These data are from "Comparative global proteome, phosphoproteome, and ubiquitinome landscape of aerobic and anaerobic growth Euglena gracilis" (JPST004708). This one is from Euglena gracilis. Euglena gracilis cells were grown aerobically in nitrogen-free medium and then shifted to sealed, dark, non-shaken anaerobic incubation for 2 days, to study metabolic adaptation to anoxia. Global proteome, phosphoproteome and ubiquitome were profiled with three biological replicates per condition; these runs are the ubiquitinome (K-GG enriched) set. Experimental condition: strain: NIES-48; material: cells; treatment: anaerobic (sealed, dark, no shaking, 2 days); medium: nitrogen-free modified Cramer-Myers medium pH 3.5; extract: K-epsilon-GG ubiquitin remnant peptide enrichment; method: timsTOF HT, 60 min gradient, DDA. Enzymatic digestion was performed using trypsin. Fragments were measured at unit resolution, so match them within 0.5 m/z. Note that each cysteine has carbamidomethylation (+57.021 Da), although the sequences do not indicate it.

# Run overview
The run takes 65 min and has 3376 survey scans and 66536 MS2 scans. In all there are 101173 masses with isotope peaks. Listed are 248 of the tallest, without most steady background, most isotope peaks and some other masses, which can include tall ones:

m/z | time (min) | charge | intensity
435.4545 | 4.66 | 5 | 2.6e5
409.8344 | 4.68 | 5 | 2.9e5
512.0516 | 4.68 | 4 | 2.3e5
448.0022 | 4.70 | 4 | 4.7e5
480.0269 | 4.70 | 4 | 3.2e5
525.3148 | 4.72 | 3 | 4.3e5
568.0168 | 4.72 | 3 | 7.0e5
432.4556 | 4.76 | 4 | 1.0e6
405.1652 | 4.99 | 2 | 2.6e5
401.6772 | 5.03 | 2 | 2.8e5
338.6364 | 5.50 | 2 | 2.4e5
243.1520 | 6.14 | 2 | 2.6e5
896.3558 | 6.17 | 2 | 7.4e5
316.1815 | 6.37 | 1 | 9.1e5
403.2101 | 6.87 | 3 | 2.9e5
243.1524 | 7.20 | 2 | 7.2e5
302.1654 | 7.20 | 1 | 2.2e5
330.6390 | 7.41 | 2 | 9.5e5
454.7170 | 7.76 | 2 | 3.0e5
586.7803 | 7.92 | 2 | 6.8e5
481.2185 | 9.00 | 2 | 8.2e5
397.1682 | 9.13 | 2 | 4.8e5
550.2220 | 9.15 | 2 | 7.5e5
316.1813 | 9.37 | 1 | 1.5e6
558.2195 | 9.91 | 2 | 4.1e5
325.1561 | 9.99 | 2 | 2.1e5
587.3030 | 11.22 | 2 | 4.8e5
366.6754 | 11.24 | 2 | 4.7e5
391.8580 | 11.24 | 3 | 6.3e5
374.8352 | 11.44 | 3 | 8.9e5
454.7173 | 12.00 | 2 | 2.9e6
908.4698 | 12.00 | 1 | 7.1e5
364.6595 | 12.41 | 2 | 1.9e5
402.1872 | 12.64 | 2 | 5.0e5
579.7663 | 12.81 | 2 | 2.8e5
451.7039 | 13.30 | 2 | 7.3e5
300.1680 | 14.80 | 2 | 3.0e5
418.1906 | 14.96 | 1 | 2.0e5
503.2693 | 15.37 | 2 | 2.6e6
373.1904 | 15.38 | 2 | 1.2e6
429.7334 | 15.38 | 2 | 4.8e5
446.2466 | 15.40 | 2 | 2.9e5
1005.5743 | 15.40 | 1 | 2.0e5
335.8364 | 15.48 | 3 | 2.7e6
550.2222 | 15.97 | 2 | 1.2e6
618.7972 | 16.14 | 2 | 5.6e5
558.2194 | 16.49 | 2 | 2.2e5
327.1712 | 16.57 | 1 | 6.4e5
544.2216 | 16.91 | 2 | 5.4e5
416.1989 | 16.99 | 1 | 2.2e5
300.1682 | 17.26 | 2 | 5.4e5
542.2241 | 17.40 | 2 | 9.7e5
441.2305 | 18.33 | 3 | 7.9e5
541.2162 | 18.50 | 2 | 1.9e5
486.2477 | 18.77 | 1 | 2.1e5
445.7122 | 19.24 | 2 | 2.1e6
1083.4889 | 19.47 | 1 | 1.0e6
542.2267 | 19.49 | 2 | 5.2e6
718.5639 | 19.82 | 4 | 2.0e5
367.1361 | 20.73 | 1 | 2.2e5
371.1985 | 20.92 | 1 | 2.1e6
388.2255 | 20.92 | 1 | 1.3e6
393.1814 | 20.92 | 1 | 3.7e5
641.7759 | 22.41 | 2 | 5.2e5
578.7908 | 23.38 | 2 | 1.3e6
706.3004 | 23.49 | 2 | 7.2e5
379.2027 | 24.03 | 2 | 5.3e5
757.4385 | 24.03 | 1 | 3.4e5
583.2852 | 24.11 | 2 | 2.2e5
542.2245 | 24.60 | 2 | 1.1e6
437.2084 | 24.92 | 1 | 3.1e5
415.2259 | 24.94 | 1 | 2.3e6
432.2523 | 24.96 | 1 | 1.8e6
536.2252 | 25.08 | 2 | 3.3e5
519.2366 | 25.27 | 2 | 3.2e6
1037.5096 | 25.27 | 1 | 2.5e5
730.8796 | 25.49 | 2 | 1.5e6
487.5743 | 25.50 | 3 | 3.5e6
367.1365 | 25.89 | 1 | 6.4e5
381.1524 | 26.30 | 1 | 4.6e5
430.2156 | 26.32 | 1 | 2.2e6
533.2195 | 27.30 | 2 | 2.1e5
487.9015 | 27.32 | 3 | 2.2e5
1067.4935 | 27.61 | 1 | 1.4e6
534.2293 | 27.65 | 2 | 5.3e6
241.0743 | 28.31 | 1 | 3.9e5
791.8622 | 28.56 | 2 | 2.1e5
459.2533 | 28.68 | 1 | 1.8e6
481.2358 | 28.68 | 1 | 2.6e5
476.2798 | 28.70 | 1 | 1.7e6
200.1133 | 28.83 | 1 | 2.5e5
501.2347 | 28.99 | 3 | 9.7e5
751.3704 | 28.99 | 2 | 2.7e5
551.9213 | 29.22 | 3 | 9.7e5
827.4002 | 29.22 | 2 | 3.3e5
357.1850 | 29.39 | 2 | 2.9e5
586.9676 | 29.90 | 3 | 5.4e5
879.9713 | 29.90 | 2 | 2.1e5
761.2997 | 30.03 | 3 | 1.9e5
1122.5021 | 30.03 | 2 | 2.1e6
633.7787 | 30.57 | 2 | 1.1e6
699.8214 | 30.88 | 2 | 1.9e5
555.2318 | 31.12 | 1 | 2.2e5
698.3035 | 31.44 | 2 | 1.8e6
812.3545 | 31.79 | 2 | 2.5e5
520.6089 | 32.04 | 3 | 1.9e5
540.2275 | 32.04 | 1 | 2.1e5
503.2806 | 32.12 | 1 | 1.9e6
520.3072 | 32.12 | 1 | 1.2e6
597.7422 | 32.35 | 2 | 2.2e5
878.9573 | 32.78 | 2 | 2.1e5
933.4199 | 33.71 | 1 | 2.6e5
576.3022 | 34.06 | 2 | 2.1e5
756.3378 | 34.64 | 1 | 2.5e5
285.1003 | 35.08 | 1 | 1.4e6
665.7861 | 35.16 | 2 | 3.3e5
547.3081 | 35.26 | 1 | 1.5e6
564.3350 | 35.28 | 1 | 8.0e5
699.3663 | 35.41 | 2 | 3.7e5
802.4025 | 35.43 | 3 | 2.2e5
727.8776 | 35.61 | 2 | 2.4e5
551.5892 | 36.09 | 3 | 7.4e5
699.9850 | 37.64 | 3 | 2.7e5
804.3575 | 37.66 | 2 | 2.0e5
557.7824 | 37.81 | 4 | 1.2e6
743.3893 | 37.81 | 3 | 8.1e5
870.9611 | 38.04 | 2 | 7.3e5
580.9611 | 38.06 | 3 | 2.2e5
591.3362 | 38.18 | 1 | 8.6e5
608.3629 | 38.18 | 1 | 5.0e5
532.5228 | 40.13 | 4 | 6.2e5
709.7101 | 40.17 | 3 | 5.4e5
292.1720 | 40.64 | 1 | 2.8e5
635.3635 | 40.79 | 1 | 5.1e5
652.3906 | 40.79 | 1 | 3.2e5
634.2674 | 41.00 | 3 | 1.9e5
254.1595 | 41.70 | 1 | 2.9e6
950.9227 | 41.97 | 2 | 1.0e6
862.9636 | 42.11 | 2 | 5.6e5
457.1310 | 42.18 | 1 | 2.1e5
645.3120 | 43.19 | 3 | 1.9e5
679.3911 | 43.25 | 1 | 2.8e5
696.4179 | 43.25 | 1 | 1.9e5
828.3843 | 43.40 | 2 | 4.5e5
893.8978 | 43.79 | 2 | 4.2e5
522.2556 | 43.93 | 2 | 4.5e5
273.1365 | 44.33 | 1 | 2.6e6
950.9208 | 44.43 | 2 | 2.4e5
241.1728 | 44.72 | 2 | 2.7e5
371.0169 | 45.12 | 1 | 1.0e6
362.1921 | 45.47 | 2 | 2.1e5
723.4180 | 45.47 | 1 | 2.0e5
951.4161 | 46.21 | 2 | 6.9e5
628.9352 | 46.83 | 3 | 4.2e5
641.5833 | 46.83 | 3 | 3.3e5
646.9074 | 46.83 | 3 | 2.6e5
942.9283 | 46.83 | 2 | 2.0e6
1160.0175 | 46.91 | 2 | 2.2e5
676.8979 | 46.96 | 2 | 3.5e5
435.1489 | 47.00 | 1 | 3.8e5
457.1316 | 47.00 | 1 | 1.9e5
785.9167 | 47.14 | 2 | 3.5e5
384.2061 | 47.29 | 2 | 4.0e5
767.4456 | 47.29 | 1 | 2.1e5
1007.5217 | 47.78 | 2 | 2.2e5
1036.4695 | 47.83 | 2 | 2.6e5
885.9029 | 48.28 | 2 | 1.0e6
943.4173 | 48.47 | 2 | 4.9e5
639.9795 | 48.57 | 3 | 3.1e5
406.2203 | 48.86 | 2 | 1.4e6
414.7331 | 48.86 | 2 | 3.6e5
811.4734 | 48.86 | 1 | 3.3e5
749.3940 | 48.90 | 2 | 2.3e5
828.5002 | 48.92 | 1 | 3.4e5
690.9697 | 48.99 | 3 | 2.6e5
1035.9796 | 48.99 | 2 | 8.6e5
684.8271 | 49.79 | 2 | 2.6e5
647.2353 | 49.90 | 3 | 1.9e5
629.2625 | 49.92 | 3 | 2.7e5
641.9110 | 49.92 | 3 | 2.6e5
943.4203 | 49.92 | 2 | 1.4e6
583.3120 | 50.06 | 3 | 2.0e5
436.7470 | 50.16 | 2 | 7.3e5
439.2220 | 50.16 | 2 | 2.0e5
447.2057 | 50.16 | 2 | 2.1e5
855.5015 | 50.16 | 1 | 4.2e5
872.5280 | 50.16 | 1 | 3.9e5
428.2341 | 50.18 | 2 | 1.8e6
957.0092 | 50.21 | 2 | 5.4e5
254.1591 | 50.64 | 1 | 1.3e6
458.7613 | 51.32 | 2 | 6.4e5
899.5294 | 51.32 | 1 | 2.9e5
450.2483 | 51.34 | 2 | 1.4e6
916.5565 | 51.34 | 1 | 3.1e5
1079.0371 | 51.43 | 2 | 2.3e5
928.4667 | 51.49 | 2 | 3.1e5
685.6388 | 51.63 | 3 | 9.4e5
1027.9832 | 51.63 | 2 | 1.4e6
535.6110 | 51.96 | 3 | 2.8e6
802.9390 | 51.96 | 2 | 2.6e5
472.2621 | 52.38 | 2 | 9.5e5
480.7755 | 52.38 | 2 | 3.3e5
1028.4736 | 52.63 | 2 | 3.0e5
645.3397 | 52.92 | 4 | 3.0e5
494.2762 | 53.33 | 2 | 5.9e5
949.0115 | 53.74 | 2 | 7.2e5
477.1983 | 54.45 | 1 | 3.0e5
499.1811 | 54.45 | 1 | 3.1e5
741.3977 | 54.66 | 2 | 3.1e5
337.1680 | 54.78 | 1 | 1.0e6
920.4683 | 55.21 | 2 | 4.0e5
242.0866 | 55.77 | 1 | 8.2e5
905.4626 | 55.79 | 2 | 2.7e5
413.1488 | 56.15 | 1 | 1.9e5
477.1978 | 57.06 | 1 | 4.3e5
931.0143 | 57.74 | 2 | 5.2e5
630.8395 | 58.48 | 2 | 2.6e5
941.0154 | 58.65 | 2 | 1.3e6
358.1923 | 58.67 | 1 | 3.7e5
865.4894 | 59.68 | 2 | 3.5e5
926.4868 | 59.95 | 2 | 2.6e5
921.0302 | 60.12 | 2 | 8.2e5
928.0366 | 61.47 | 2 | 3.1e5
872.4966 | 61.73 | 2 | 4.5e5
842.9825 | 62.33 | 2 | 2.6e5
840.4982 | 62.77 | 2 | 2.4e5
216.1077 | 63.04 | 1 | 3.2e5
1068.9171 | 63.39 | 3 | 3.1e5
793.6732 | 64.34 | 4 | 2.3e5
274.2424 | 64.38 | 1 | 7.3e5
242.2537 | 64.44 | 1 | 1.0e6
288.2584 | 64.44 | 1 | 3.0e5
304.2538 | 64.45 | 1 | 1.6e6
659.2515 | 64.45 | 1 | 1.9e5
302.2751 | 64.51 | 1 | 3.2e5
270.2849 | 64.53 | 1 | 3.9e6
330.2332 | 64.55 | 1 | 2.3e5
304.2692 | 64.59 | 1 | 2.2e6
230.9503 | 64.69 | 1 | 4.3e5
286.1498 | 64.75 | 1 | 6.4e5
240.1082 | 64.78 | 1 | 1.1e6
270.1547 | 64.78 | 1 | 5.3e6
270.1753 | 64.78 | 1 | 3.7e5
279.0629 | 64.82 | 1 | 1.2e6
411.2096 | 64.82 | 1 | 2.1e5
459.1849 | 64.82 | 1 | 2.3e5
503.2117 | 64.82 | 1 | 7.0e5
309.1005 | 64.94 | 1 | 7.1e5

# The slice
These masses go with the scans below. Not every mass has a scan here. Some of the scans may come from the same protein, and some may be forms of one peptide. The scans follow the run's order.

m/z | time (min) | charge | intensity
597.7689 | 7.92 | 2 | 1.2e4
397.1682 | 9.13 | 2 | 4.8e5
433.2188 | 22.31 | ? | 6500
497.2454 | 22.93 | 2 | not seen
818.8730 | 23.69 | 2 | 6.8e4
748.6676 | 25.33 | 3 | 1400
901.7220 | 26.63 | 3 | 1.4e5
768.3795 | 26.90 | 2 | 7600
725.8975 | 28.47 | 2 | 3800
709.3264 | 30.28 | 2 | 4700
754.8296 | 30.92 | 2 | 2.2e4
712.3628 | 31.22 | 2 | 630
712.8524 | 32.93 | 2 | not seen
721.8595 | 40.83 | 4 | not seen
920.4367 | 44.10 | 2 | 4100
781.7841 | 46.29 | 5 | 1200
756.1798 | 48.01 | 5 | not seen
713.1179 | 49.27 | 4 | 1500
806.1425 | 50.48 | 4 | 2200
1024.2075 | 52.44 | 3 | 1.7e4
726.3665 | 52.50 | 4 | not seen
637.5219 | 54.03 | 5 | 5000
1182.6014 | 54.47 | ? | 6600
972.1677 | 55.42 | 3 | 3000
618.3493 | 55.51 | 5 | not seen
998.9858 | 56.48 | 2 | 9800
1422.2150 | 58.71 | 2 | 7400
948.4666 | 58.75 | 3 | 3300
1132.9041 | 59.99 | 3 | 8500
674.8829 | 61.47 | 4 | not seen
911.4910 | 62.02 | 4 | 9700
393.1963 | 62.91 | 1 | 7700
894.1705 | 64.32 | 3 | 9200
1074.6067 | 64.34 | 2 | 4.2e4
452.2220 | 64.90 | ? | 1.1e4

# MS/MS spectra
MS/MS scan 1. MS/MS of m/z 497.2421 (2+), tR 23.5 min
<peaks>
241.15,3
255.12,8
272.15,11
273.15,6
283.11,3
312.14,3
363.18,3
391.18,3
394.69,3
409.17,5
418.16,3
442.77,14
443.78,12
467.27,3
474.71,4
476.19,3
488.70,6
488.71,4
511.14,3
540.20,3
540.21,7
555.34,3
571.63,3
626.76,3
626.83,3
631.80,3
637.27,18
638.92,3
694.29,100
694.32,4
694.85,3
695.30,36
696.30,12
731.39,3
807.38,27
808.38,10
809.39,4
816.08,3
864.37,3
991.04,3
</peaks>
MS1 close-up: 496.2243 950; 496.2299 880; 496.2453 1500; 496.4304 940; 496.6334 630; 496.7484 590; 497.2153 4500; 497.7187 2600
Fragment annotation:
694.29 → y6
807.38 → y7
637.27 → y5
272.15 → a2 or y2-H2O
808.38 → y7 13C
540.21 → y4
Candidate sequences:
  WLGPYSDR (confidence 98%)
From: Chloroplast light-harvesting complex II protein Lhcbm5 (A4QPI2, Euglena gracilis)

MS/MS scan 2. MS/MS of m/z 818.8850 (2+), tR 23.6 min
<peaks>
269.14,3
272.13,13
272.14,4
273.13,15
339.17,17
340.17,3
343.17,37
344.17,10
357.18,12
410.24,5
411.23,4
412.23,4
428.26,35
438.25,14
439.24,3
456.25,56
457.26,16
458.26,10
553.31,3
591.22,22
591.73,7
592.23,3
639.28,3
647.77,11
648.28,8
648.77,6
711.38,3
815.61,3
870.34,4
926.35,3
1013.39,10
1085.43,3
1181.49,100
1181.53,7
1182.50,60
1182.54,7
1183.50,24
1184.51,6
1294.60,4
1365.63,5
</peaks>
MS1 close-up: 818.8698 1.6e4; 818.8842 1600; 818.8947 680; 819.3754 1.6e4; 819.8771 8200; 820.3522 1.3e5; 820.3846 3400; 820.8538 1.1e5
Fragment annotation:
1181.49 → y11
456.25 → b5
343.17 → b4
428.26 → a5
591.22 → y11++
457.26 → b5 13C
438.25 → b5-H2O
272.13 → b3
647.77 → y12++
1013.39 → y9
1365.63 → y13
1294.60 → y12
639.28 → y5
926.35 → y8
711.38 → b8
553.31 → b6
Candidate sequences:
  TAVALPASGDDEEYAK (confidence 90%)
From: Oxygen-evolving enhancer protein 1, chloroplastic (PSBO, P46483, Euglena gracilis)

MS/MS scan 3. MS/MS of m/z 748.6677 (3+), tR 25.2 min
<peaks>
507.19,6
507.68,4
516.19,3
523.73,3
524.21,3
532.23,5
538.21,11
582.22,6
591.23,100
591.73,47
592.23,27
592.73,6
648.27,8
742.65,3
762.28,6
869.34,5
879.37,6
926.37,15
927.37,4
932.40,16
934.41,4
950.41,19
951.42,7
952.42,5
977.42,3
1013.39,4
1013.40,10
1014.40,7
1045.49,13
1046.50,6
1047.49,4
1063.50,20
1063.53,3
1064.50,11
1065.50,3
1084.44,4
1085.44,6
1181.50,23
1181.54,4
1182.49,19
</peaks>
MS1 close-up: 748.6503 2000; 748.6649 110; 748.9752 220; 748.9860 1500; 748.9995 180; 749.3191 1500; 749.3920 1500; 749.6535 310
Relative to scan 2, the neutral mass is about 607.23 Da heavier. Shared peaks include scan 2's y8, y9, y11 and y11++. Shifted by that mass: that scan's b3 to 879.37 (b10 here), b4 to 950.41 (b11 here), b5 to 1063.50 (b12 here).
Fragment annotation:
591.23 → y11++
1181.50 → y11
1063.50 → b12
950.41 → b11
932.40 → b20++ or b11-H2O
926.37 → y8
1045.49 → b12-H2O
1013.40 → y9
951.42 → b11 13C
1014.40 → y9 13C
879.37 → b10
507.19 → y9++
1046.50 → b12-H2O 13C
762.28 → b9-H2O
532.23 → b12++
869.34 → y7
927.37 → y8 13C
1084.44 → y10
Candidate sequences:
  GGASGYDTAVALPASGDDEEYAK (confidence 90%)
From: Oxygen-evolving enhancer protein 1, chloroplastic (PSBO, P46483, Euglena gracilis)

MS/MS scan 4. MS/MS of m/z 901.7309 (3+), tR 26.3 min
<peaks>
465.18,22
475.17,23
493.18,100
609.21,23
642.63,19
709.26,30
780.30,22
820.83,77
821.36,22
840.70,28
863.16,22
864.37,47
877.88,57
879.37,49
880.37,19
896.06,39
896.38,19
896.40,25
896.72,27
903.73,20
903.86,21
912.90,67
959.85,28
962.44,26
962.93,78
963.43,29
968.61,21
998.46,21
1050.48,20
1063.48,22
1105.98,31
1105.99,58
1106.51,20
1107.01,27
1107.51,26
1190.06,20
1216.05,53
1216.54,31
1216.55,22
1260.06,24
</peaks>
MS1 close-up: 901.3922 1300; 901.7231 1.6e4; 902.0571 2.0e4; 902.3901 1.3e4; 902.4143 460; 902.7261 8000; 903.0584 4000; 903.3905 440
Against scan 3, the neutral mass is about 459.19 Da heavier. Shared peaks include scan 3's b10 and b12. Moved by the same mass, divided by the ion's charge: scan 3's y11++ to 820.83 (y15++ here).
Fragment annotation:
493.18 → b6
962.93 → y18++
820.83 → y15++
912.90 → y17++
1105.99 → y21++
877.88 → y16++
1216.05 → y23++
879.37 → b10
896.06 → prec-H2O+++
709.26 → b8
1260.06 → y24++
609.21 → y17+++
475.17 → b6-H2O
465.18 → a6
780.30 → b9
1063.48 → b12
903.86 → y17-H2O++
880.37 → b10 13C
Candidate sequences:
  GGASGYDTAVALPASGDDEEYAKEN(+0.98)SK (confidence 65%)
From: Oxygen-evolving enhancer protein 1, chloroplastic (PSBO, P46483, Euglena gracilis), if the peptide is right

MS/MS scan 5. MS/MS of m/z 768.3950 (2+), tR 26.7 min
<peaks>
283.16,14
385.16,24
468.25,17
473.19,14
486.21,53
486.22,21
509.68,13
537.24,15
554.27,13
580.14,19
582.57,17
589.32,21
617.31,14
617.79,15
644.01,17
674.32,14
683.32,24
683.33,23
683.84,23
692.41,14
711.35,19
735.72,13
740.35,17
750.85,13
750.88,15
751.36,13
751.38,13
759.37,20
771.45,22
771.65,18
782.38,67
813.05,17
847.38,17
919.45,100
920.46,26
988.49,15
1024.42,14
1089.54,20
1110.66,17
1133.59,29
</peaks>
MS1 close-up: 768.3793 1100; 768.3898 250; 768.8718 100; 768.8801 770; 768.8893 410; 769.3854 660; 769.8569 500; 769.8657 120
Fragment annotation:
919.45 → y8
782.38 → y7
486.21 → b5-H2O
1133.59 → y10
920.46 → y8 13C
683.32 → y12++
385.16 → b4-H2O
589.32 → a6
1089.54 → b10
759.37 → prec-H2O++
711.35 → y6
617.79 → y11++
988.49 → b9
617.31 → b6
Candidate sequences:
  GLMTTIHAYTATQK (confidence 99%)
From: Glyceraldehyde-3-phosphate dehydrogenase (gapC, Q43311, Euglena gracilis)

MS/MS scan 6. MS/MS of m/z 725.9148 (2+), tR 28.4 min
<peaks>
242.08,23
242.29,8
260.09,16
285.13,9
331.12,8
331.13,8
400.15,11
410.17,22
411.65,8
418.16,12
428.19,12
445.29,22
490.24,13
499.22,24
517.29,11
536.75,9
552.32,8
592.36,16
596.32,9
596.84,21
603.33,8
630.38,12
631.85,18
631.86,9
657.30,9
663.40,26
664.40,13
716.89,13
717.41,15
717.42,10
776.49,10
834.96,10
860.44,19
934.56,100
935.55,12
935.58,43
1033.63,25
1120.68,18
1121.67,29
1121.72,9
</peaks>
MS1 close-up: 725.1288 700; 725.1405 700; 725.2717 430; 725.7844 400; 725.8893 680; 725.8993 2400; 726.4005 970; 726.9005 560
Fragment annotation:
934.56 → y9
663.40 → y6
1033.63 → y10
499.22 → b6-H2O
242.08 → b3-H2O
445.29 → y4
631.85 → y13++
1120.68 → y11
592.36 → y5
260.09 → b3
664.40 → y6 13C
716.89 → prec-H2O++
418.16 → b5
428.19 → y4-NH3
935.55 → y9 13C
517.29 → b6 or y10++
400.15 → b5-H2O
776.49 → y7
596.32 → y12++
657.30 → b8-H2O
331.13 → b4
Candidate sequences:
  STAASVGTIAFKVAK (confidence 99%)
From: Oxygen-evolving enhancer protein 1, chloroplastic (PSBO, P46483, Euglena gracilis)

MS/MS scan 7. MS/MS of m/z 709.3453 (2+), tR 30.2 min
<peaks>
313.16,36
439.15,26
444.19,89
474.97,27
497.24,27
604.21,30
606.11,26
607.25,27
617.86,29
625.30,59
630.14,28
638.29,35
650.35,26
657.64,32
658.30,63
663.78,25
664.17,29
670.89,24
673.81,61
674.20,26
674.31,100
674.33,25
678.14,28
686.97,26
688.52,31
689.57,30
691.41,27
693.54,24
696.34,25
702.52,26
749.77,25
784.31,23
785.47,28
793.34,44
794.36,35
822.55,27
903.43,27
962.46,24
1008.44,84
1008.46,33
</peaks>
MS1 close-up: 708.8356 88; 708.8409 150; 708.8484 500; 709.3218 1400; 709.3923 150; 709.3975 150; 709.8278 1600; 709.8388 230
Fragment annotation:
674.31 → y12++
444.19 → y4
1008.44 → y8
625.30 → b7
793.34 → y6
903.43 → y7-H2O
607.25 → y5
497.24 → b6
Candidate sequences:
  APAGLSQWYGPDR (confidence 99%)
From: Chloroplast light-harvesting complex II protein Lhcbm5 (A4QPI2, Euglena gracilis)

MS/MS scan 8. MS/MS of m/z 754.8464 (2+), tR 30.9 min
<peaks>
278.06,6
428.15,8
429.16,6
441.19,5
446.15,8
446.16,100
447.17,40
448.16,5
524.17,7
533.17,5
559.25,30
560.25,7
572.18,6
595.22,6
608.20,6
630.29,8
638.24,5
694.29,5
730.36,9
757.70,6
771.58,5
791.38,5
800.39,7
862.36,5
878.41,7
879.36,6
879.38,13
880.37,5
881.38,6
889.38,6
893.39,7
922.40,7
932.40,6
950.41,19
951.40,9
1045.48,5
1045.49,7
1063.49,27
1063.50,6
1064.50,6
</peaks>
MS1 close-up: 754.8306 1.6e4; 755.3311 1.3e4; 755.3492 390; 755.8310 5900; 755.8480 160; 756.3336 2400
Relative to scan 3, this peptide measures about 735.30 Da lighter. Recurring here: scan 3's b10, b11 and b12. Shifted by that mass: scan 3's y9 to 278.06 (y3 here), y11 to 446.16 (y5 here).
Fragment annotation:
446.16 → y5
447.17 → y5 13C
559.25 → y6
1063.49 → b12
950.41 → b11
879.38 → b10
951.40 → b11 13C
630.29 → y7
428.15 → y5-H2O
800.39 → y9
560.25 → y6 13C
1045.49 → b12-H2O
922.40 → a11
932.40 → b11-H2O
278.06 → y3
608.20 → b7
880.37 → b10 13C
Candidate sequences:
  GGASGYDTAVALPASGD (confidence 90%)
From: Oxygen-evolving enhancer protein 1, chloroplastic (PSBO, P46483, Euglena gracilis)

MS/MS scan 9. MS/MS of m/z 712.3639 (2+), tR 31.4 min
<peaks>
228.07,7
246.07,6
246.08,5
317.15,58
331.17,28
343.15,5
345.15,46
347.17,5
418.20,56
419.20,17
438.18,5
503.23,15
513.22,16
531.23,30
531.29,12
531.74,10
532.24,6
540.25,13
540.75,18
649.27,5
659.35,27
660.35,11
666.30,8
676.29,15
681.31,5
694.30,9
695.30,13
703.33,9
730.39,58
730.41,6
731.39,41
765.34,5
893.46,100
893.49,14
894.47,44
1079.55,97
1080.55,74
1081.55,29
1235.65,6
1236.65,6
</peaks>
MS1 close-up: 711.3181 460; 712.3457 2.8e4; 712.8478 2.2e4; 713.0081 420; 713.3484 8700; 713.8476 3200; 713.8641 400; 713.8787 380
Fragment annotation:
893.46 → y8
1079.55 → y9
1080.55 → y9 13C
317.15 → a4
730.39 → y7
418.20 → y4
345.15 → b4
531.23 → b5 or y5
331.17 → y3
659.35 → y6
540.75 → y9++
419.20 → y4 13C
513.22 → b5-H2O
676.29 → b6-H2O
503.23 → a5
660.35 → y6 13C
694.30 → b6
703.33 → prec-H2O++
666.30 → a6
228.07 → b3-H2O
246.07 → b3
1235.65 → y11
765.34 → b7
438.18 → y8-H2O++
Candidate sequences:
  TSGVWYAQISPSK (confidence 99%)
From: Oxygen-evolving enhancer protein 1, chloroplastic (PSBO, P46483, Euglena gracilis)

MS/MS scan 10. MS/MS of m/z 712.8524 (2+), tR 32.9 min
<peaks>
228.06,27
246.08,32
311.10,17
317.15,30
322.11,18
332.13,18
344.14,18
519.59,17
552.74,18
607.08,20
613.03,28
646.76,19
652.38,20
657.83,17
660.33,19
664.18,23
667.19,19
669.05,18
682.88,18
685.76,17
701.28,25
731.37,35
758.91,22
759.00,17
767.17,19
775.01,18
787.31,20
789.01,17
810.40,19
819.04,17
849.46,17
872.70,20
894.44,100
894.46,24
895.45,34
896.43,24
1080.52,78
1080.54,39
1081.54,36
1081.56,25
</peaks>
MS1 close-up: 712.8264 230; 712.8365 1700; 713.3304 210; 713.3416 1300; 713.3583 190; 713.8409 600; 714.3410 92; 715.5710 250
Fragment annotation:
894.44 → y8
1080.52 → y9
731.37 → y7
246.08 → b3
317.15 → a4
228.06 → b3-H2O
660.33 → y6
Candidate sequences:
  TSGVWYAQ(+0.98)ISPSK (confidence 90%)
From: Oxygen-evolving enhancer protein 1, chloroplastic (PSBO, P46483, Euglena gracilis)

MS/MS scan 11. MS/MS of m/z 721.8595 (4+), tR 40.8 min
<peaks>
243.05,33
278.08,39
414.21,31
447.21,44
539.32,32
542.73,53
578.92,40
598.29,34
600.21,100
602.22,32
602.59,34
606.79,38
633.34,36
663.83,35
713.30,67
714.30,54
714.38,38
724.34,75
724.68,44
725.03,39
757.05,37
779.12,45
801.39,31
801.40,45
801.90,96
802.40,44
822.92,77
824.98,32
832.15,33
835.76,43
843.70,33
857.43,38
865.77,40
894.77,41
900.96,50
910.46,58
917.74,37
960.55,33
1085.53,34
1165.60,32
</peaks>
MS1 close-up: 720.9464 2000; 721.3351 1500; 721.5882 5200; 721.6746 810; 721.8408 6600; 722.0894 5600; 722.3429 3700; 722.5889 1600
Fragment annotation: none made
Candidate sequences: no peptide assigned

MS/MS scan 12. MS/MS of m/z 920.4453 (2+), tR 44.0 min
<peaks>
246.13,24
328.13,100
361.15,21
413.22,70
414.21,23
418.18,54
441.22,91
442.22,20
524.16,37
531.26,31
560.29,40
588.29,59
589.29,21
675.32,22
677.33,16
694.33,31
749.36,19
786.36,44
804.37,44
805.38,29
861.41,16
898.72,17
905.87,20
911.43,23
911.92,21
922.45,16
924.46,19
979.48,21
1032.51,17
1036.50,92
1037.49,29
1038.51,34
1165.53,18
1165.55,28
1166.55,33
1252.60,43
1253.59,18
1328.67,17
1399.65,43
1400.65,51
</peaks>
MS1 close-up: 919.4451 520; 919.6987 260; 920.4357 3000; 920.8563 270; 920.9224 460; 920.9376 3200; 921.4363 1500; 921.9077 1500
Fragment annotation:
328.13 → b4
1036.50 → y10
441.22 → b5
413.22 → a5
588.29 → b6
418.18 → y4
786.36 → b8-H2O
804.37 → b8
1399.65 → y13
1252.60 → y12
560.29 → a6
694.33 → y6
531.26 → y5
805.38 → b8 13C
1037.49 → y10 13C
1165.55 → y11
246.13 → y2
911.43 → prec-H2O++
675.32 → b7
979.48 → y9
361.15 → y3
589.29 → b6 13C
442.22 → b5 13C
1253.59 → y12 13C
677.33 → y6-NH3
861.41 → b9
922.45 → y8
Candidate sequences:
  AGAQIFSEGGLDYLGDAR (confidence 99%)
From: Chloroplast light-harvesting complex II protein Lhcbm5 (A4QPI2, Euglena gracilis)

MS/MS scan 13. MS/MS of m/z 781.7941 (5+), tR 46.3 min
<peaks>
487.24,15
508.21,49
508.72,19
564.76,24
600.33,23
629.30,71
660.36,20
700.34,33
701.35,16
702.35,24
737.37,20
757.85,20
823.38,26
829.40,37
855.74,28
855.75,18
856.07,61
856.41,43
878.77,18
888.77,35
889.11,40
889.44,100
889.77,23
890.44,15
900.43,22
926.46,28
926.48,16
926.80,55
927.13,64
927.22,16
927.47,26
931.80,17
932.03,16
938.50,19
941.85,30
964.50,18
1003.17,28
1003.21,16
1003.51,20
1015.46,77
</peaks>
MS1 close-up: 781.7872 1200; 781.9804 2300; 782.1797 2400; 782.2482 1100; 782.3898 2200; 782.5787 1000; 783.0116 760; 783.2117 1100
Fragment annotation:
1015.46 → b10
629.30 → b6
856.07 → y22+++
926.80 → y24+++
508.21 → b10++
889.11 → y23+++
829.40 → b8
700.34 → b7
564.76 → b11++
600.33 → y5
900.43 → b9
757.85 → y13++
964.50 → y25+++
701.35 → b7 13C
487.24 → y4
Candidate sequences:
  KSDANLAEADIIVVNGHEIKCIMATRNPEDLPWGK (confidence 90%)
From: Glyceraldehyde-3-phosphate dehydrogenase (gapC, Q43311, Euglena gracilis)

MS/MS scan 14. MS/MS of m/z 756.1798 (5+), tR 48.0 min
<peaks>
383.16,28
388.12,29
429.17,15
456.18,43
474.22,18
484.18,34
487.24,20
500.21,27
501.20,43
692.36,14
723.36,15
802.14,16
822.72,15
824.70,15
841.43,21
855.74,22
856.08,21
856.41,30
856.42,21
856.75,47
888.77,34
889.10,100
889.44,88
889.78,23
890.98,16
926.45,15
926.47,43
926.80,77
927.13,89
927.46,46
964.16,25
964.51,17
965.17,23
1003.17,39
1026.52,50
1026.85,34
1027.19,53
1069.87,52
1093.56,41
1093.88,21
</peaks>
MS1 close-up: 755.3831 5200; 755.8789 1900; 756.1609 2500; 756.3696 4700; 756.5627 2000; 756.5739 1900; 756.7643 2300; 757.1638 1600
Relative to scan 13, this peptide measures about 128.07 Da lighter. The peaks in common include scan 13's y4, y23+++, y24+++ and y25+++. Moved by the same mass: that scan's b6 to 501.20 (b5 here).
Fragment annotation:
889.10 → y23+++
926.80 → y24+++
1026.52 → y27+++
501.20 → b5
388.12 → b4
856.08 → y22+++ or b24+++
487.24 → y4
964.51 → y25+++
822.72 → b23+++ or y21+++
692.36 → y12++
Candidate sequences:
  SDANLAEADIIVVNGHEIKCIMATRNPEDLPWGK (confidence 90%)
From: Glyceraldehyde-3-phosphate dehydrogenase (gapC, Q43311, Euglena gracilis)

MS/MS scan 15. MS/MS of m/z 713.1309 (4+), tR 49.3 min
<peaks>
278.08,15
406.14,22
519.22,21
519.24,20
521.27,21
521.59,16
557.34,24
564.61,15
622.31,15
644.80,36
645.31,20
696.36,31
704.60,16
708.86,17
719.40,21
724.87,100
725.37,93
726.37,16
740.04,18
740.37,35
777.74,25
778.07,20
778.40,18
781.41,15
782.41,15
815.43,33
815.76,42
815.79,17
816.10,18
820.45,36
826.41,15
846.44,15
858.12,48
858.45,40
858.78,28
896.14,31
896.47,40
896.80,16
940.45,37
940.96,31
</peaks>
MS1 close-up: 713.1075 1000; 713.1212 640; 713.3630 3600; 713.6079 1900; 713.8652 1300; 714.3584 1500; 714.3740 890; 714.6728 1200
Fragment annotation:
724.87 → y13++
858.12 → y22+++ or b15++
815.76 → y21+++
896.47 → y23+++
644.80 → b10++
820.45 → y7
740.37 → y19+++
696.36 → y12++
406.14 → b3
519.22 → b4
719.40 → y6
778.07 → y20+++
708.86 → prec-H2O++++
521.59 → y14+++
564.61 → y15+++
278.08 → b2
846.44 → y15++
781.41 → y14++
Candidate sequences:
  YNQLIRIEEELGGEAKWTTAMLRK (confidence 99%)
From: phosphopyruvate hydratase (eno02, Q9LEK7, Euglena gracilis)

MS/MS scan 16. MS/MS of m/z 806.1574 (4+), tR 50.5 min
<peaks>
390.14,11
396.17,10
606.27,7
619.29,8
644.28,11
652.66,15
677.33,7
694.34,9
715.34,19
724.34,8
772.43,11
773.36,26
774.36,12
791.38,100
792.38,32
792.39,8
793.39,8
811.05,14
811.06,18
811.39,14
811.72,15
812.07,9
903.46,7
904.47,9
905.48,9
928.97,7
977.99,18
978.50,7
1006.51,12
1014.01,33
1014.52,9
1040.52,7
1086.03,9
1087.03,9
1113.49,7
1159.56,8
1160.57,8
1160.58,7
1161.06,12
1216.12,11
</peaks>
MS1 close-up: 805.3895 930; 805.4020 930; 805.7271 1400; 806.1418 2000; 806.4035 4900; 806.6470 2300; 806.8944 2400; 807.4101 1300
Fragment annotation:
791.38 → y6
792.38 → y6 13C
773.36 → y6-H2O or b20+++
977.99 → b17++
811.39 → b21+++
1006.51 → b18++
1216.12 → b21++
396.17 → y6++
1086.03 → b19++
904.47 → y7
694.34 → y5
619.29 → b16+++
1159.56 → b20++
606.27 → y9++
978.50 → b25+++
677.33 → y5-NH3
Candidate sequences:
  YREAELIHGRWAMLGAVGCFLPEYLNR (confidence 90%)
From: Chloroplast light-harvesting complex II protein Lhcbm5 (A4QPI2, Euglena gracilis)

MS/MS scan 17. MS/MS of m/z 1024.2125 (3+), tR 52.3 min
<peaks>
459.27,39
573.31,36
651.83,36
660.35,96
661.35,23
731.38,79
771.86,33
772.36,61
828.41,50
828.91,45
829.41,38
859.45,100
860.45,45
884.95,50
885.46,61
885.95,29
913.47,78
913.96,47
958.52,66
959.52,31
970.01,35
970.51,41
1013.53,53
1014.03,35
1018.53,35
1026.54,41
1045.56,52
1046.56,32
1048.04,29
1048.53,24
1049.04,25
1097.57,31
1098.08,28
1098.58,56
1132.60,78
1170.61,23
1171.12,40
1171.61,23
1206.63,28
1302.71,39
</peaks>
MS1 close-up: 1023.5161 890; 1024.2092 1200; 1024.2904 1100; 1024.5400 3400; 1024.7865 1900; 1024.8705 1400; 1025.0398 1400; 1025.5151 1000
Fragment annotation:
859.45 → y8
660.35 → y6
731.38 → y7
913.47 → b16++
1132.60 → y11
958.52 → y9
885.46 → b15++
1013.53 → b18++
1045.56 → y10
828.41 → b14++
860.45 → y8 13C
970.51 → b17++
1171.12 → b21++
1302.71 → y13
459.27 → y4
651.83 → y13++
573.31 → y5
1018.53 → prec-H2O+++
771.86 → b13++
1046.56 → y10 13C
959.52 → y9 13C
1048.04 → b19-H2O++
1098.08 → b20-NH3++ or b20-H2O++
1206.63 → b22++
661.35 → y6 13C
Candidate sequences:
  RLEVFYQAYDTVGLIGLSSVQASNAQLK (confidence 90%)
From: Ubiquinol-cytochrome-c reductase complex core protein 2, mitochondrial (P43265, Euglena gracilis)

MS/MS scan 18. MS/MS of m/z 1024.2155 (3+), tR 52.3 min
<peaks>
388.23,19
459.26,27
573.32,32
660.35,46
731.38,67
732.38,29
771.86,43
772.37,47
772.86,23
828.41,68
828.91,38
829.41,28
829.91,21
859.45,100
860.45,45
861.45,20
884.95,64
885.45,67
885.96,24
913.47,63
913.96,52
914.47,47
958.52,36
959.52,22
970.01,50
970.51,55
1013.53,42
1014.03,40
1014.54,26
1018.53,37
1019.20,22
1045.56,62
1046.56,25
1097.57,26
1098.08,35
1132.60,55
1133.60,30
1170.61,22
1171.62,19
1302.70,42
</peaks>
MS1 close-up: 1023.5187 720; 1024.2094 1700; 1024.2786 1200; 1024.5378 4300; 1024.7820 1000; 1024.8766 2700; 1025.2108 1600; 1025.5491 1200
Same precursor as scan 17 and at about the same time. Shared peaks include scan 17's y5, y6, y7, y8, y9, y10, y11 and y13.
Fragment annotation:
859.45 → y8
828.41 → b14++
885.45 → b15++
731.38 → y7
913.47 → b16++
1045.56 → y10
970.51 → b17++
1132.60 → y11
772.37 → b13++
660.35 → y6
860.45 → y8 13C
1302.70 → y13
1013.53 → b18++
1018.53 → prec-H2O+++
958.52 → y9
573.32 → y5
1133.60 → y11 13C
732.38 → y7 13C
459.26 → y4
1097.57 → b20-H2O++
1046.56 → y10 13C
959.52 → y9 13C
1170.61 → b9 or b21++
388.23 → y3
Candidate sequences:
  RLEVFYQAYDTVGLIGLSSVQASNAQLK (confidence 99%)
From: Ubiquinol-cytochrome-c reductase complex core protein 2, mitochondrial (P43265, Euglena gracilis)

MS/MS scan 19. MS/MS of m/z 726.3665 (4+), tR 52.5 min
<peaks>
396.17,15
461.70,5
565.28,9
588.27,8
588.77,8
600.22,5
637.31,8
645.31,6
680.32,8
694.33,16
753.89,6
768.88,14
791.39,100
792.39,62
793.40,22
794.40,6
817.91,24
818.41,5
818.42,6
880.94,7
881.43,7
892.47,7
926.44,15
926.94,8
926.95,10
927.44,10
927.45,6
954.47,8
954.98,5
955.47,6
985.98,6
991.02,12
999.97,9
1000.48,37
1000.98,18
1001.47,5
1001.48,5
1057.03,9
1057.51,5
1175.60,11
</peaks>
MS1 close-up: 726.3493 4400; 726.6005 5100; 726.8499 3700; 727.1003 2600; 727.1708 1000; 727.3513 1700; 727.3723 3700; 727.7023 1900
Compared with scan 16, the neutral mass is about 319.16 Da lighter. Shared peaks include scan 16's y5, y6 and y6++. Moved by the same mass, divided by the ion's charge: that scan's b17++ to 817.91 (b15++ here), b19++ to 926.44 (b17++ here), b21++ to 1057.03 (b19++ here).
Fragment annotation:
791.39 → y6
792.39 → y6 13C
1000.48 → b18++
817.91 → b15++
694.33 → y5
926.44 → b17++
396.17 → y6++
768.88 → b14++
991.02 → b18-H2O++
1057.03 → b19++
565.28 → y4
Candidate sequences:
  EAELIHGRWAMLGAVGCFLPEYLNR (confidence 90%)
From: Chloroplast light-harvesting complex II protein Lhcbm5 (A4QPI2, Euglena gracilis)

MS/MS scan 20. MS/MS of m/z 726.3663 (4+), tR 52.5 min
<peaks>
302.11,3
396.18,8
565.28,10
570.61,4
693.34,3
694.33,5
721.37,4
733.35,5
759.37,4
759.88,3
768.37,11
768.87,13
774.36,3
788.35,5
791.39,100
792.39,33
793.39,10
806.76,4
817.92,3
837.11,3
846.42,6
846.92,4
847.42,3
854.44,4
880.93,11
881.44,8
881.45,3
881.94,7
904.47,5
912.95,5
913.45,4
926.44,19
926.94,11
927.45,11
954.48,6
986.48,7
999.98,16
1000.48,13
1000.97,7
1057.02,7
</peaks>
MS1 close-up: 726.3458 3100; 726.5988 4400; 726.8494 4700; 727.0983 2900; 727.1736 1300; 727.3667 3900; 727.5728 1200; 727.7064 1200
The same precursor as scan 19 and at about the same time. Shared peaks include scan 19's b14++, b15++, b17++, y4, y5, y6 and y6++.
Fragment annotation:
791.39 → y6
792.39 → y6 13C
926.44 → b17++
999.98 → b18++
768.87 → b14++
565.28 → y4
396.18 → y6++
846.42 → b16++
904.47 → y7
694.33 → y5
817.92 → b15++
302.11 → a3
693.34 → b6
Candidate sequences:
  EAELIHGRWAMLGAVGCFLPEYLNR (confidence 90%)
From: Chloroplast light-harvesting complex II protein Lhcbm5 (A4QPI2, Euglena gracilis)

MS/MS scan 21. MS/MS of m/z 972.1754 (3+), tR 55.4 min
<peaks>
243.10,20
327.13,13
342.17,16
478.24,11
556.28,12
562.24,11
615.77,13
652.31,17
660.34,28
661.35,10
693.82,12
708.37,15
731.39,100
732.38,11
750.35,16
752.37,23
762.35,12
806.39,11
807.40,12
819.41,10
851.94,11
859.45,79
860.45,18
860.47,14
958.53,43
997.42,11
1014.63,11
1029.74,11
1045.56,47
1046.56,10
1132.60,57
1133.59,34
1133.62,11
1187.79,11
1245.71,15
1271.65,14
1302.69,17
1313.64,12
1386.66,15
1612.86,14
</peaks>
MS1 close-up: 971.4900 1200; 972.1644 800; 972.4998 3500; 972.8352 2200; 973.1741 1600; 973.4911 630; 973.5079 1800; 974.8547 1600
Compared with scan 17, the neutral mass is about 156.11 Da lighter. Recurring here: scan 17's y6, y7, y8, y9, y10, y11 and y13. Shifted by that mass, divided by the ion's charge: that scan's b13++ to 693.82 (b12++ here), b14++ to 750.35 (b13++ here), b15++ to 807.40 (b14++ here).
Fragment annotation:
731.39 → y7
859.45 → y8
1132.60 → y11
1045.56 → y10
958.53 → y9
1133.59 → y11 13C
660.34 → y6
752.37 → a6
243.10 → b2
860.45 → y8 13C
1302.69 → y13
652.31 → b5
750.35 → b13++
342.17 → b3
708.37 → y14++
1386.66 → b12
1245.71 → y12
1612.86 → b14
615.77 → b10++
762.35 → b6-H2O
693.82 → b12++
807.40 → b14++
556.28 → y5-NH3
732.38 → y7 13C
997.42 → b8-NH3
1014.63 → b8
661.35 → y6 13C
1046.56 → y10 13C
Candidate sequences:
  LEVFYQAYDTVGLIGLSSVQASNAQLK (confidence 99%)
From: Ubiquinol-cytochrome-c reductase complex core protein 2, mitochondrial (P43265, Euglena gracilis)

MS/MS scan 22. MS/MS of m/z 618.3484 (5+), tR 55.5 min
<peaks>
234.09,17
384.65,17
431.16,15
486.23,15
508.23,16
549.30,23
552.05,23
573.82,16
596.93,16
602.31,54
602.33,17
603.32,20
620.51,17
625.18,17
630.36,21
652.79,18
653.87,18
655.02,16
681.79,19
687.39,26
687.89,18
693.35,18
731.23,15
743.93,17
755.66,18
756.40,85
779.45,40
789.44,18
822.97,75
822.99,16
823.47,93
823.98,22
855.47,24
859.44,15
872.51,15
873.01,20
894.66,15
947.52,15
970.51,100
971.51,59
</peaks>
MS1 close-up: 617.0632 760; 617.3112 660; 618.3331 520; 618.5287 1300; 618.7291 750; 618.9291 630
Fragment annotation:
970.51 → b9
823.47 → y16++
756.40 → b7
602.31 → b5
779.45 → y15++
687.39 → y13++
855.47 → b8
549.30 → y16+++
873.01 → y17++
693.35 → y7
743.93 → y14++
573.82 → y11++
859.44 → y9-H2O
486.23 → b9++
Candidate sequences:
  AFRNLPGVDINFVSALNLLRLAPGGHIGR (confidence 90%)
From: Large ribosomal subunit protein uL4 (A0A7L5NSZ8, Euglena gracilis)

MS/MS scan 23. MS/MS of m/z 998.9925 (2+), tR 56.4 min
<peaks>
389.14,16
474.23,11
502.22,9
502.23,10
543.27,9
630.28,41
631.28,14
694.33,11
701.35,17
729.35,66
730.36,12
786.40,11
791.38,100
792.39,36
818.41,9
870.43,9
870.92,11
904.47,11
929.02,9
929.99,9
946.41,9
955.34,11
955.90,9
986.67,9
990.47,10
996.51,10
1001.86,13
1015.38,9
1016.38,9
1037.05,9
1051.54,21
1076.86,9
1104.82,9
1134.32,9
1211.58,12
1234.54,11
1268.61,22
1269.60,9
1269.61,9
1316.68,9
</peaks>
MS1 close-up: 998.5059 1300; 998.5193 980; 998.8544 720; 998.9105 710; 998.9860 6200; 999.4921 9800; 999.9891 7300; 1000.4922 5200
Relative to scan 20, this peptide measures about 905.47 Da lighter. The peaks in common include scan 20's y5, y6 and y7.
Fragment annotation:
791.38 → y6
729.35 → b7
630.28 → b6
792.39 → y6 13C
1268.61 → y10
1051.54 → y8
701.35 → a7
389.14 → b3
631.28 → b6 13C
1211.58 → y9
730.36 → b7 13C
904.47 → y7
474.23 → a4
694.33 → y5
786.40 → b8
502.23 → b4
1269.60 → y10 13C
946.41 → b9
870.43 → y15++
Candidate sequences:
  WAMLGAVGCFLPEYLNR (confidence 99%)
From: Chloroplast light-harvesting complex II protein Lhcbm5 (A4QPI2, Euglena gracilis)

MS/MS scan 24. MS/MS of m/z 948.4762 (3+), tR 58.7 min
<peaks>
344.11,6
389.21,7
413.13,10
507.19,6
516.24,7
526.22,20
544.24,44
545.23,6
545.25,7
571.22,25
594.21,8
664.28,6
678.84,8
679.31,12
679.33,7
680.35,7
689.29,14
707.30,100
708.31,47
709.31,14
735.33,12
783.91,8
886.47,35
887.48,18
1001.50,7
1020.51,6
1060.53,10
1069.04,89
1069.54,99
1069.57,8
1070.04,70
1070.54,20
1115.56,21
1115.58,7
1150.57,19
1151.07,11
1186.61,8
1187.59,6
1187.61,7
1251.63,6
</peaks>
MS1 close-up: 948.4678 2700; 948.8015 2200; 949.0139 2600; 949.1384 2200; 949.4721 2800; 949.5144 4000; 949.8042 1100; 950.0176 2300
Fragment annotation:
707.30 → b6
1069.54 → y21++
708.31 → b6 13C
544.24 → b5
886.47 → y8
1115.56 → y10
526.22 → b5-H2O
1150.57 → y22++
887.48 → y8 13C
689.29 → b6-H2O
735.33 → y14++ or b14-H2O++
1060.53 → y21-NH3++ or y21-H2O++
413.13 → b4-H2O
783.91 → y15++
1186.61 → y11
1001.50 → y9
389.21 → y3
516.24 → a5
545.23 → b5 13C
1020.51 → y20++
344.11 → b3
1187.59 → y11 13C
Candidate sequences:
  DLDSLYPGGPFDPLGLANDPDTLAELK (confidence 90%)
From: Chloroplast light-harvesting complex II protein Lhcbm5 (A4QPI2, Euglena gracilis)

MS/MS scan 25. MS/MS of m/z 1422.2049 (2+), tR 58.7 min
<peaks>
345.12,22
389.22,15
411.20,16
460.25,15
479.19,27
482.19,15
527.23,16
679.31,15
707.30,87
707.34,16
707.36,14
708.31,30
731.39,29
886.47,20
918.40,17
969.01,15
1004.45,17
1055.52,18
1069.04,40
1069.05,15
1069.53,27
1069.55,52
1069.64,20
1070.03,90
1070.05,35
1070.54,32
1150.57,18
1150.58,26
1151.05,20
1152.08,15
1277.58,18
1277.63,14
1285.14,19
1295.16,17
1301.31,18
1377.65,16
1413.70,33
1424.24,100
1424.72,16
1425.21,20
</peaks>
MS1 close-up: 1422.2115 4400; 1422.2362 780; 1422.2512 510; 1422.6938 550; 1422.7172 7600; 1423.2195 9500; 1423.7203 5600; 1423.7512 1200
Same neutral mass as scan 24, at another charge and at about the same time. The peaks in common include that scan's b6, y3, y8 and y22++.
Fragment annotation:
707.30 → b6
1069.04 → y21++
1150.58 → y22++
886.47 → y8
1277.58 → b12
918.40 → b9
460.25 → y4
679.31 → a6
389.22 → y3
Candidate sequences:
  DLDSLYPGGPFDPLGLANDPDTLAELK (confidence 90%)
From: Chloroplast light-harvesting complex II protein Lhcbm5 (A4QPI2, Euglena gracilis)

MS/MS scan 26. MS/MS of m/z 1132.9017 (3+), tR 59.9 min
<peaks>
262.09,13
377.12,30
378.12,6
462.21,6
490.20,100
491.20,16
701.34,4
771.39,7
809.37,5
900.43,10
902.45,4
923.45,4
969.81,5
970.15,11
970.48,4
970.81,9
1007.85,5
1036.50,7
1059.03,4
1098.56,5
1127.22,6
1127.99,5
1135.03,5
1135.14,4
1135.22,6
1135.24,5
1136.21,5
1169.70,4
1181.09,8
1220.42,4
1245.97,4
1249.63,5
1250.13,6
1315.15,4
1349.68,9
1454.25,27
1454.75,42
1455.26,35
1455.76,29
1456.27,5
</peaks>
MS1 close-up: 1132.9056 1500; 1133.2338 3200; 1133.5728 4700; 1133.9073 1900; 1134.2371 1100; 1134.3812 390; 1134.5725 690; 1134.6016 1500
Fragment annotation:
490.20 → b4
377.12 → b3
1454.25 → y27++
491.20 → b4 13C
262.09 → b2
970.15 → y27+++
900.43 → b8
1181.09 → b21++
1036.50 → y10
771.39 → b7
1127.22 → prec-H2O+++
378.12 → b3 13C
1007.85 → y28+++
809.37 → y7
Candidate sequences:
  NFDIPIAEPVWFKAGAQIFSEGGLDYLGDAR (confidence 90%)
From: Chloroplast light-harvesting complex II protein Lhcbm5 (A4QPI2, Euglena gracilis)

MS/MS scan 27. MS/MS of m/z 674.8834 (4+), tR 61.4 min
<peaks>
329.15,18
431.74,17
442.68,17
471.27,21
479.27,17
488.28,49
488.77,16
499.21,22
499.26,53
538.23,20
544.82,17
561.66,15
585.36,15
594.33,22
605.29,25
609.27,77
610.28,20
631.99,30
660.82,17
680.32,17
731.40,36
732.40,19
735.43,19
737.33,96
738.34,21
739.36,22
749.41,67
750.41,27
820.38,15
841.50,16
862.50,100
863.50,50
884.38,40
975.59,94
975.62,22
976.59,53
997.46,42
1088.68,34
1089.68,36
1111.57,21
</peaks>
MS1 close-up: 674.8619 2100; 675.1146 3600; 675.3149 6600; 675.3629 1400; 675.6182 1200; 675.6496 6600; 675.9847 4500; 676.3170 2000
Fragment annotation:
862.50 → b8
737.33 → y7
975.59 → b9
609.27 → y5
749.41 → b7
499.26 → y9++
863.50 → b8 13C
488.28 → b9++
997.46 → y9
884.38 → y8
731.40 → b7-H2O
1088.68 → b10
750.41 → b7 13C
605.29 → y11++
739.36 → y14-H2O++
738.34 → y7 13C
610.28 → y5 13C
538.23 → y4
735.43 → b14-H2O++
431.74 → b8++
442.68 → y8++
680.32 → y6
544.82 → b10++
841.50 → b16-H2O++
Candidate sequences:
  LVHAQSILLILGTQVLLM(+15.99)GAAEAYR (confidence 90%)
From: Chloroplast light-harvesting complex II protein Lhcbm5 (A4QPI2, Euglena gracilis)

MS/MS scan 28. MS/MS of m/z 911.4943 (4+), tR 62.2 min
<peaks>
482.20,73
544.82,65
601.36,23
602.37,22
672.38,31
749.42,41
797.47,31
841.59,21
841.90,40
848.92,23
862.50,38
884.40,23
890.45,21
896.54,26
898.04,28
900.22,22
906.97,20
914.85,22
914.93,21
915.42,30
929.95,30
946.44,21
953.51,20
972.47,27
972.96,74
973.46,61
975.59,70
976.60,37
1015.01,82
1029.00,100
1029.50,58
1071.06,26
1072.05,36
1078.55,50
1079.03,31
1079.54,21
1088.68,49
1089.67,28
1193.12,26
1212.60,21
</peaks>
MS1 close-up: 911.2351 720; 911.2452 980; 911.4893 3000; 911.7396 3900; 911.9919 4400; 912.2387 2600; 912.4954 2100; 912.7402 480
Fragment annotation:
1029.00 → y20++
972.96 → y19++
975.59 → b9
544.82 → b10++
1078.55 → y21++
1088.68 → b10
749.42 → b7
862.50 → b8
976.60 → b9 13C
1089.67 → b10 13C
898.04 → b17-H2O++
1193.12 → y23++
1071.06 → b21-H2O++
601.36 → b11++
946.44 → b27+++
890.45 → y26+++
1212.60 → y24-H2O++
Candidate sequences:
  LVHAQSILLILGTQVLLM(+15.99)GAAEAYRTGN(+0.98)GLGNFGK (confidence 40%)
  LVHAQSILLILGTQVLLM(+15.99)GAAEAYRTGNGLGNFGK as its M+1 isotope (confidence 20%)
  LVHAQSILLILGTQVLLM(+15.99)GAAEAYRTGNGLGN(+0.98)FGK (confidence 10%)
  LVHAQSILLILGTQ(+0.98)VLLM(+15.99)GAAEAYRTGNGLGNFGK (confidence 5%)
From: Chloroplast light-harvesting complex II protein Lhcbm5 (A4QPI2, Euglena gracilis), if the peptide is right

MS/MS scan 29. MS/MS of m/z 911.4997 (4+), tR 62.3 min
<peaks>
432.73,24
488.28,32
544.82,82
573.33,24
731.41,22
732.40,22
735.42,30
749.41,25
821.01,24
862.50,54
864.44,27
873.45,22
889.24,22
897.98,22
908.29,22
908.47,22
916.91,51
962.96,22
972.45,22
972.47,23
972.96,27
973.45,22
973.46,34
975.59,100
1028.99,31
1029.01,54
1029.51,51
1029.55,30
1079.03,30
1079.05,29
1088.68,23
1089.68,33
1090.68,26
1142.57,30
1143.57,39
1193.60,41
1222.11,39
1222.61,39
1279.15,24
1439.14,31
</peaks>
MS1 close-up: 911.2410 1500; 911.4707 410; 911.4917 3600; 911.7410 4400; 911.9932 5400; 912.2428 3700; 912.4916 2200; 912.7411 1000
Against scan 27, the neutral mass is about 946.47 Da heavier. Shared peaks include scan 27's b7, b8, b9, b9++, b10 and b10++. Shifted by that mass, divided by the ion's charge: scan 27's y9++ to 972.96 (y19++ here).
Fragment annotation:
975.59 → b9
544.82 → b10++
1029.01 → y20++
862.50 → b8
1193.60 → y23++
1222.11 → y24++
488.28 → b9++
1142.57 → y22++
1079.03 → y21++
864.44 → y9
972.96 → y19++
749.41 → b7
432.73 → y9++
1088.68 → b10
897.98 → b17-H2O++
732.40 → b7-NH3
731.41 → b7-H2O
Candidate sequences:
  LVHAQSILLILGTQVLLM(+15.99)GAAEAYRTGN(+0.98)GLGNFGK (confidence 70%)
  LVHAQSILLILGTQVLLM(+15.99)GAAEAYRTGNGLGN(+0.98)FGK (confidence 15%)
From: Chloroplast light-harvesting complex II protein Lhcbm5 (A4QPI2, Euglena gracilis)

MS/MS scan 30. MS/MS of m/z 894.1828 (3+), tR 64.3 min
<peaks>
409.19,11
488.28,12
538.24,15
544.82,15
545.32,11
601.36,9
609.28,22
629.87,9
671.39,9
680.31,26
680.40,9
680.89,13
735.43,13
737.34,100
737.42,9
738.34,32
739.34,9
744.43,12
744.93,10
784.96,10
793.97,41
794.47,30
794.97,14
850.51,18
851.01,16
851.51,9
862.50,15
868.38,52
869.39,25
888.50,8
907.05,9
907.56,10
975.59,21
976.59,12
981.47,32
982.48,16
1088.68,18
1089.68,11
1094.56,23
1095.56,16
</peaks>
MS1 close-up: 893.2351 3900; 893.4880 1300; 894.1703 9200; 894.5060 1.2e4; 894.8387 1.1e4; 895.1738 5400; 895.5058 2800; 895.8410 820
Against scan 27, the neutral mass is about 15.98 Da lighter. Recurring here: scan 27's b9, b9++, b10, b10++, y4, y5, y6 and y7. Shifted by that mass: scan 27's y8 to 868.38, y9 to 981.47.
Fragment annotation:
737.34 → y7
868.38 → y8
793.97 → b15++
981.47 → y9
680.31 → y6
869.39 → y8 13C
1094.56 → y10
609.28 → y5
975.59 → b9
850.51 → b16++
1088.68 → b10
1095.56 → y10 13C
982.48 → y9 13C
538.24 → y4
544.82 → b10++
862.50 → b8
680.89 → b13++
735.43 → b14-H2O++
744.43 → b14++
976.59 → b9 13C
488.28 → b9++
1089.68 → b10 13C
409.19 → y3
784.96 → b15-H2O++
907.56 → b17++
601.36 → b11++
671.39 → b13-H2O++
629.87 → b12++
888.50 → prec-H2O+++
Candidate sequences:
  LVHAQSILLILGTQVLLMGAAEAYR (confidence 99%)
From: Chloroplast light-harvesting complex II protein Lhcbm5 (A4QPI2, Euglena gracilis)

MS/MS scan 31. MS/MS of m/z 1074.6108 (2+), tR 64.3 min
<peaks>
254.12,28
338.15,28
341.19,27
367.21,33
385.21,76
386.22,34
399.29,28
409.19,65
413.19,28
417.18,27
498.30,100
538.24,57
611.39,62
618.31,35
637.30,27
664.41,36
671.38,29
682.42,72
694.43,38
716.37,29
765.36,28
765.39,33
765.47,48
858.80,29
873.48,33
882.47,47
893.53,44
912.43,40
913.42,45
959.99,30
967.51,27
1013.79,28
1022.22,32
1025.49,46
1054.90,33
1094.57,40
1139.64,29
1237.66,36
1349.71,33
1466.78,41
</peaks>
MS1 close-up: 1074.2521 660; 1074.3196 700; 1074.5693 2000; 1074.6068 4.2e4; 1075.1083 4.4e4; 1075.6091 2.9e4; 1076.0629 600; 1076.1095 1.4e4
Fragment annotation:
498.30 → b5
385.21 → b4
682.42 → b7
409.19 → y3
611.39 → b6
538.24 → y4
882.47 → y16++
1025.49 → y9
893.53 → b9-H2O
1466.78 → y13
912.43 → y8
664.41 → b7-H2O
1237.66 → y11
367.21 → b4-H2O
765.39 → y7
338.15 → y2
637.30 → y5
Candidate sequences:
  SLLAILATQVLLM(+15.99)GAVEAYR (confidence 99%)
From: Chloroplast light-harvesting complex II protein Lhcbm5 (A4QPI2, Euglena gracilis)

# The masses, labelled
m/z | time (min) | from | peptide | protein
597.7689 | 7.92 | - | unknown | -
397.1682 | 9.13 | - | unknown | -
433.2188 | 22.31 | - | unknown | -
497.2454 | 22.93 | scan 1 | WLGPYSDR | Chloroplast light-harvesting complex II protein Lhcbm5 (A4QPI2)
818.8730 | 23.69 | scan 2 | TAVALPASGDDEEYAK | PSBO
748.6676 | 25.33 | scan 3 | GGASGYDTAVALPASGDDEEYAK | PSBO
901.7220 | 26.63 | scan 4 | GGASGYDTAVALPASGDDEEYAKEN(+0.98)SK (uncertain) | PSBO, if the peptide is right
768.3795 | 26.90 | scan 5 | GLMTTIHAYTATQK | gapC
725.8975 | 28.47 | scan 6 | STAASVGTIAFKVAK | PSBO
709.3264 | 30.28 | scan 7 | APAGLSQWYGPDR | Chloroplast light-harvesting complex II protein Lhcbm5 (A4QPI2)
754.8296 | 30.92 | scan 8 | GGASGYDTAVALPASGD | PSBO
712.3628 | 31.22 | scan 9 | TSGVWYAQISPSK | PSBO
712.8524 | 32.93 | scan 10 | TSGVWYAQ(+0.98)ISPSK | PSBO
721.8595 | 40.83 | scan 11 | unknown | -
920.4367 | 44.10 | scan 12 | AGAQIFSEGGLDYLGDAR | Chloroplast light-harvesting complex II protein Lhcbm5 (A4QPI2)
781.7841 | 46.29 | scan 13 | KSDANLAEADIIVVNGHEIKCIMATRNPEDLPWGK | gapC
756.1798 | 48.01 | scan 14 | SDANLAEADIIVVNGHEIKCIMATRNPEDLPWGK | gapC
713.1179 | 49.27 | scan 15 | YNQLIRIEEELGGEAKWTTAMLRK | eno02
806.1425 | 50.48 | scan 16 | YREAELIHGRWAMLGAVGCFLPEYLNR | Chloroplast light-harvesting complex II protein Lhcbm5 (A4QPI2)
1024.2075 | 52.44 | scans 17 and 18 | RLEVFYQAYDTVGLIGLSSVQASNAQLK | Ubiquinol-cytochrome-c reductase complex core protein 2, mitochondrial (P43265)
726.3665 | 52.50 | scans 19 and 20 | EAELIHGRWAMLGAVGCFLPEYLNR | Chloroplast light-harvesting complex II protein Lhcbm5 (A4QPI2)
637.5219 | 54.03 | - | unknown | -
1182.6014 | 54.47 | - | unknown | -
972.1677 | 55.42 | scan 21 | LEVFYQAYDTVGLIGLSSVQASNAQLK | Ubiquinol-cytochrome-c reductase complex core protein 2, mitochondrial (P43265)
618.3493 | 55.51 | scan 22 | AFRNLPGVDINFVSALNLLRLAPGGHIGR | Large ribosomal subunit protein uL4 (A0A7L5NSZ8)
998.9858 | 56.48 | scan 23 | WAMLGAVGCFLPEYLNR | Chloroplast light-harvesting complex II protein Lhcbm5 (A4QPI2)
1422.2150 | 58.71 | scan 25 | DLDSLYPGGPFDPLGLANDPDTLAELK | Chloroplast light-harvesting complex II protein Lhcbm5 (A4QPI2)
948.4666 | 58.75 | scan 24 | DLDSLYPGGPFDPLGLANDPDTLAELK | Chloroplast light-harvesting complex II protein Lhcbm5 (A4QPI2)
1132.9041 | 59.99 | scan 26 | NFDIPIAEPVWFKAGAQIFSEGGLDYLGDAR | Chloroplast light-harvesting complex II protein Lhcbm5 (A4QPI2)
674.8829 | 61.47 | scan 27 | LVHAQSILLILGTQVLLM(+15.99)GAAEAYR | Chloroplast light-harvesting complex II protein Lhcbm5 (A4QPI2)
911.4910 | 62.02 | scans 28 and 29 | LVHAQSILLILGTQVLLM(+15.99)GAAEAYRTGN(+0.98)GLGNFGK (site uncertain) | Chloroplast light-harvesting complex II protein Lhcbm5 (A4QPI2)
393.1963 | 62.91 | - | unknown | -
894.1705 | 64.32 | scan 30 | LVHAQSILLILGTQVLLMGAAEAYR | Chloroplast light-harvesting complex II protein Lhcbm5 (A4QPI2)
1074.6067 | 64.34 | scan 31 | SLLAILATQVLLM(+15.99)GAVEAYR | Chloroplast light-harvesting complex II protein Lhcbm5 (A4QPI2)
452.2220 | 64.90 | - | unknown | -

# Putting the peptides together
- Scans 1, 7, 12, 16, 19, 20, 23, 24, 25, 26, 27, 29, 30 and 31: 11 peptides of Chloroplast light-harvesting complex II protein Lhcbm5 (A4QPI2, Euglena gracilis). These scans cover residues 30-56, 93-112, 218-230, 298-390 and 476-483 of its 695 residues. Scan 28 may belong here too.
- Scans 2, 3, 6, 8, 9 and 10: 5 peptides of Oxygen-evolving enhancer protein 1, chloroplastic (PSBO, P46483, Euglena gracilis). These scans cover residues 253-275, 280-294 and 326-338 of its 338 residues. Scan 4 may belong here too.
- Scans 5, 13 and 14: 3 peptides of Glyceraldehyde-3-phosphate dehydrogenase (gapC, Q43311, Euglena gracilis). These scans cover residues 68-102 and 188-201 of its 353 residues.
- Scans 17, 18 and 21: 2 peptides of Ubiquinol-cytochrome-c reductase complex core protein 2, mitochondrial (P43265, Euglena gracilis). These scans cover residues 347-374 of its 474 residues.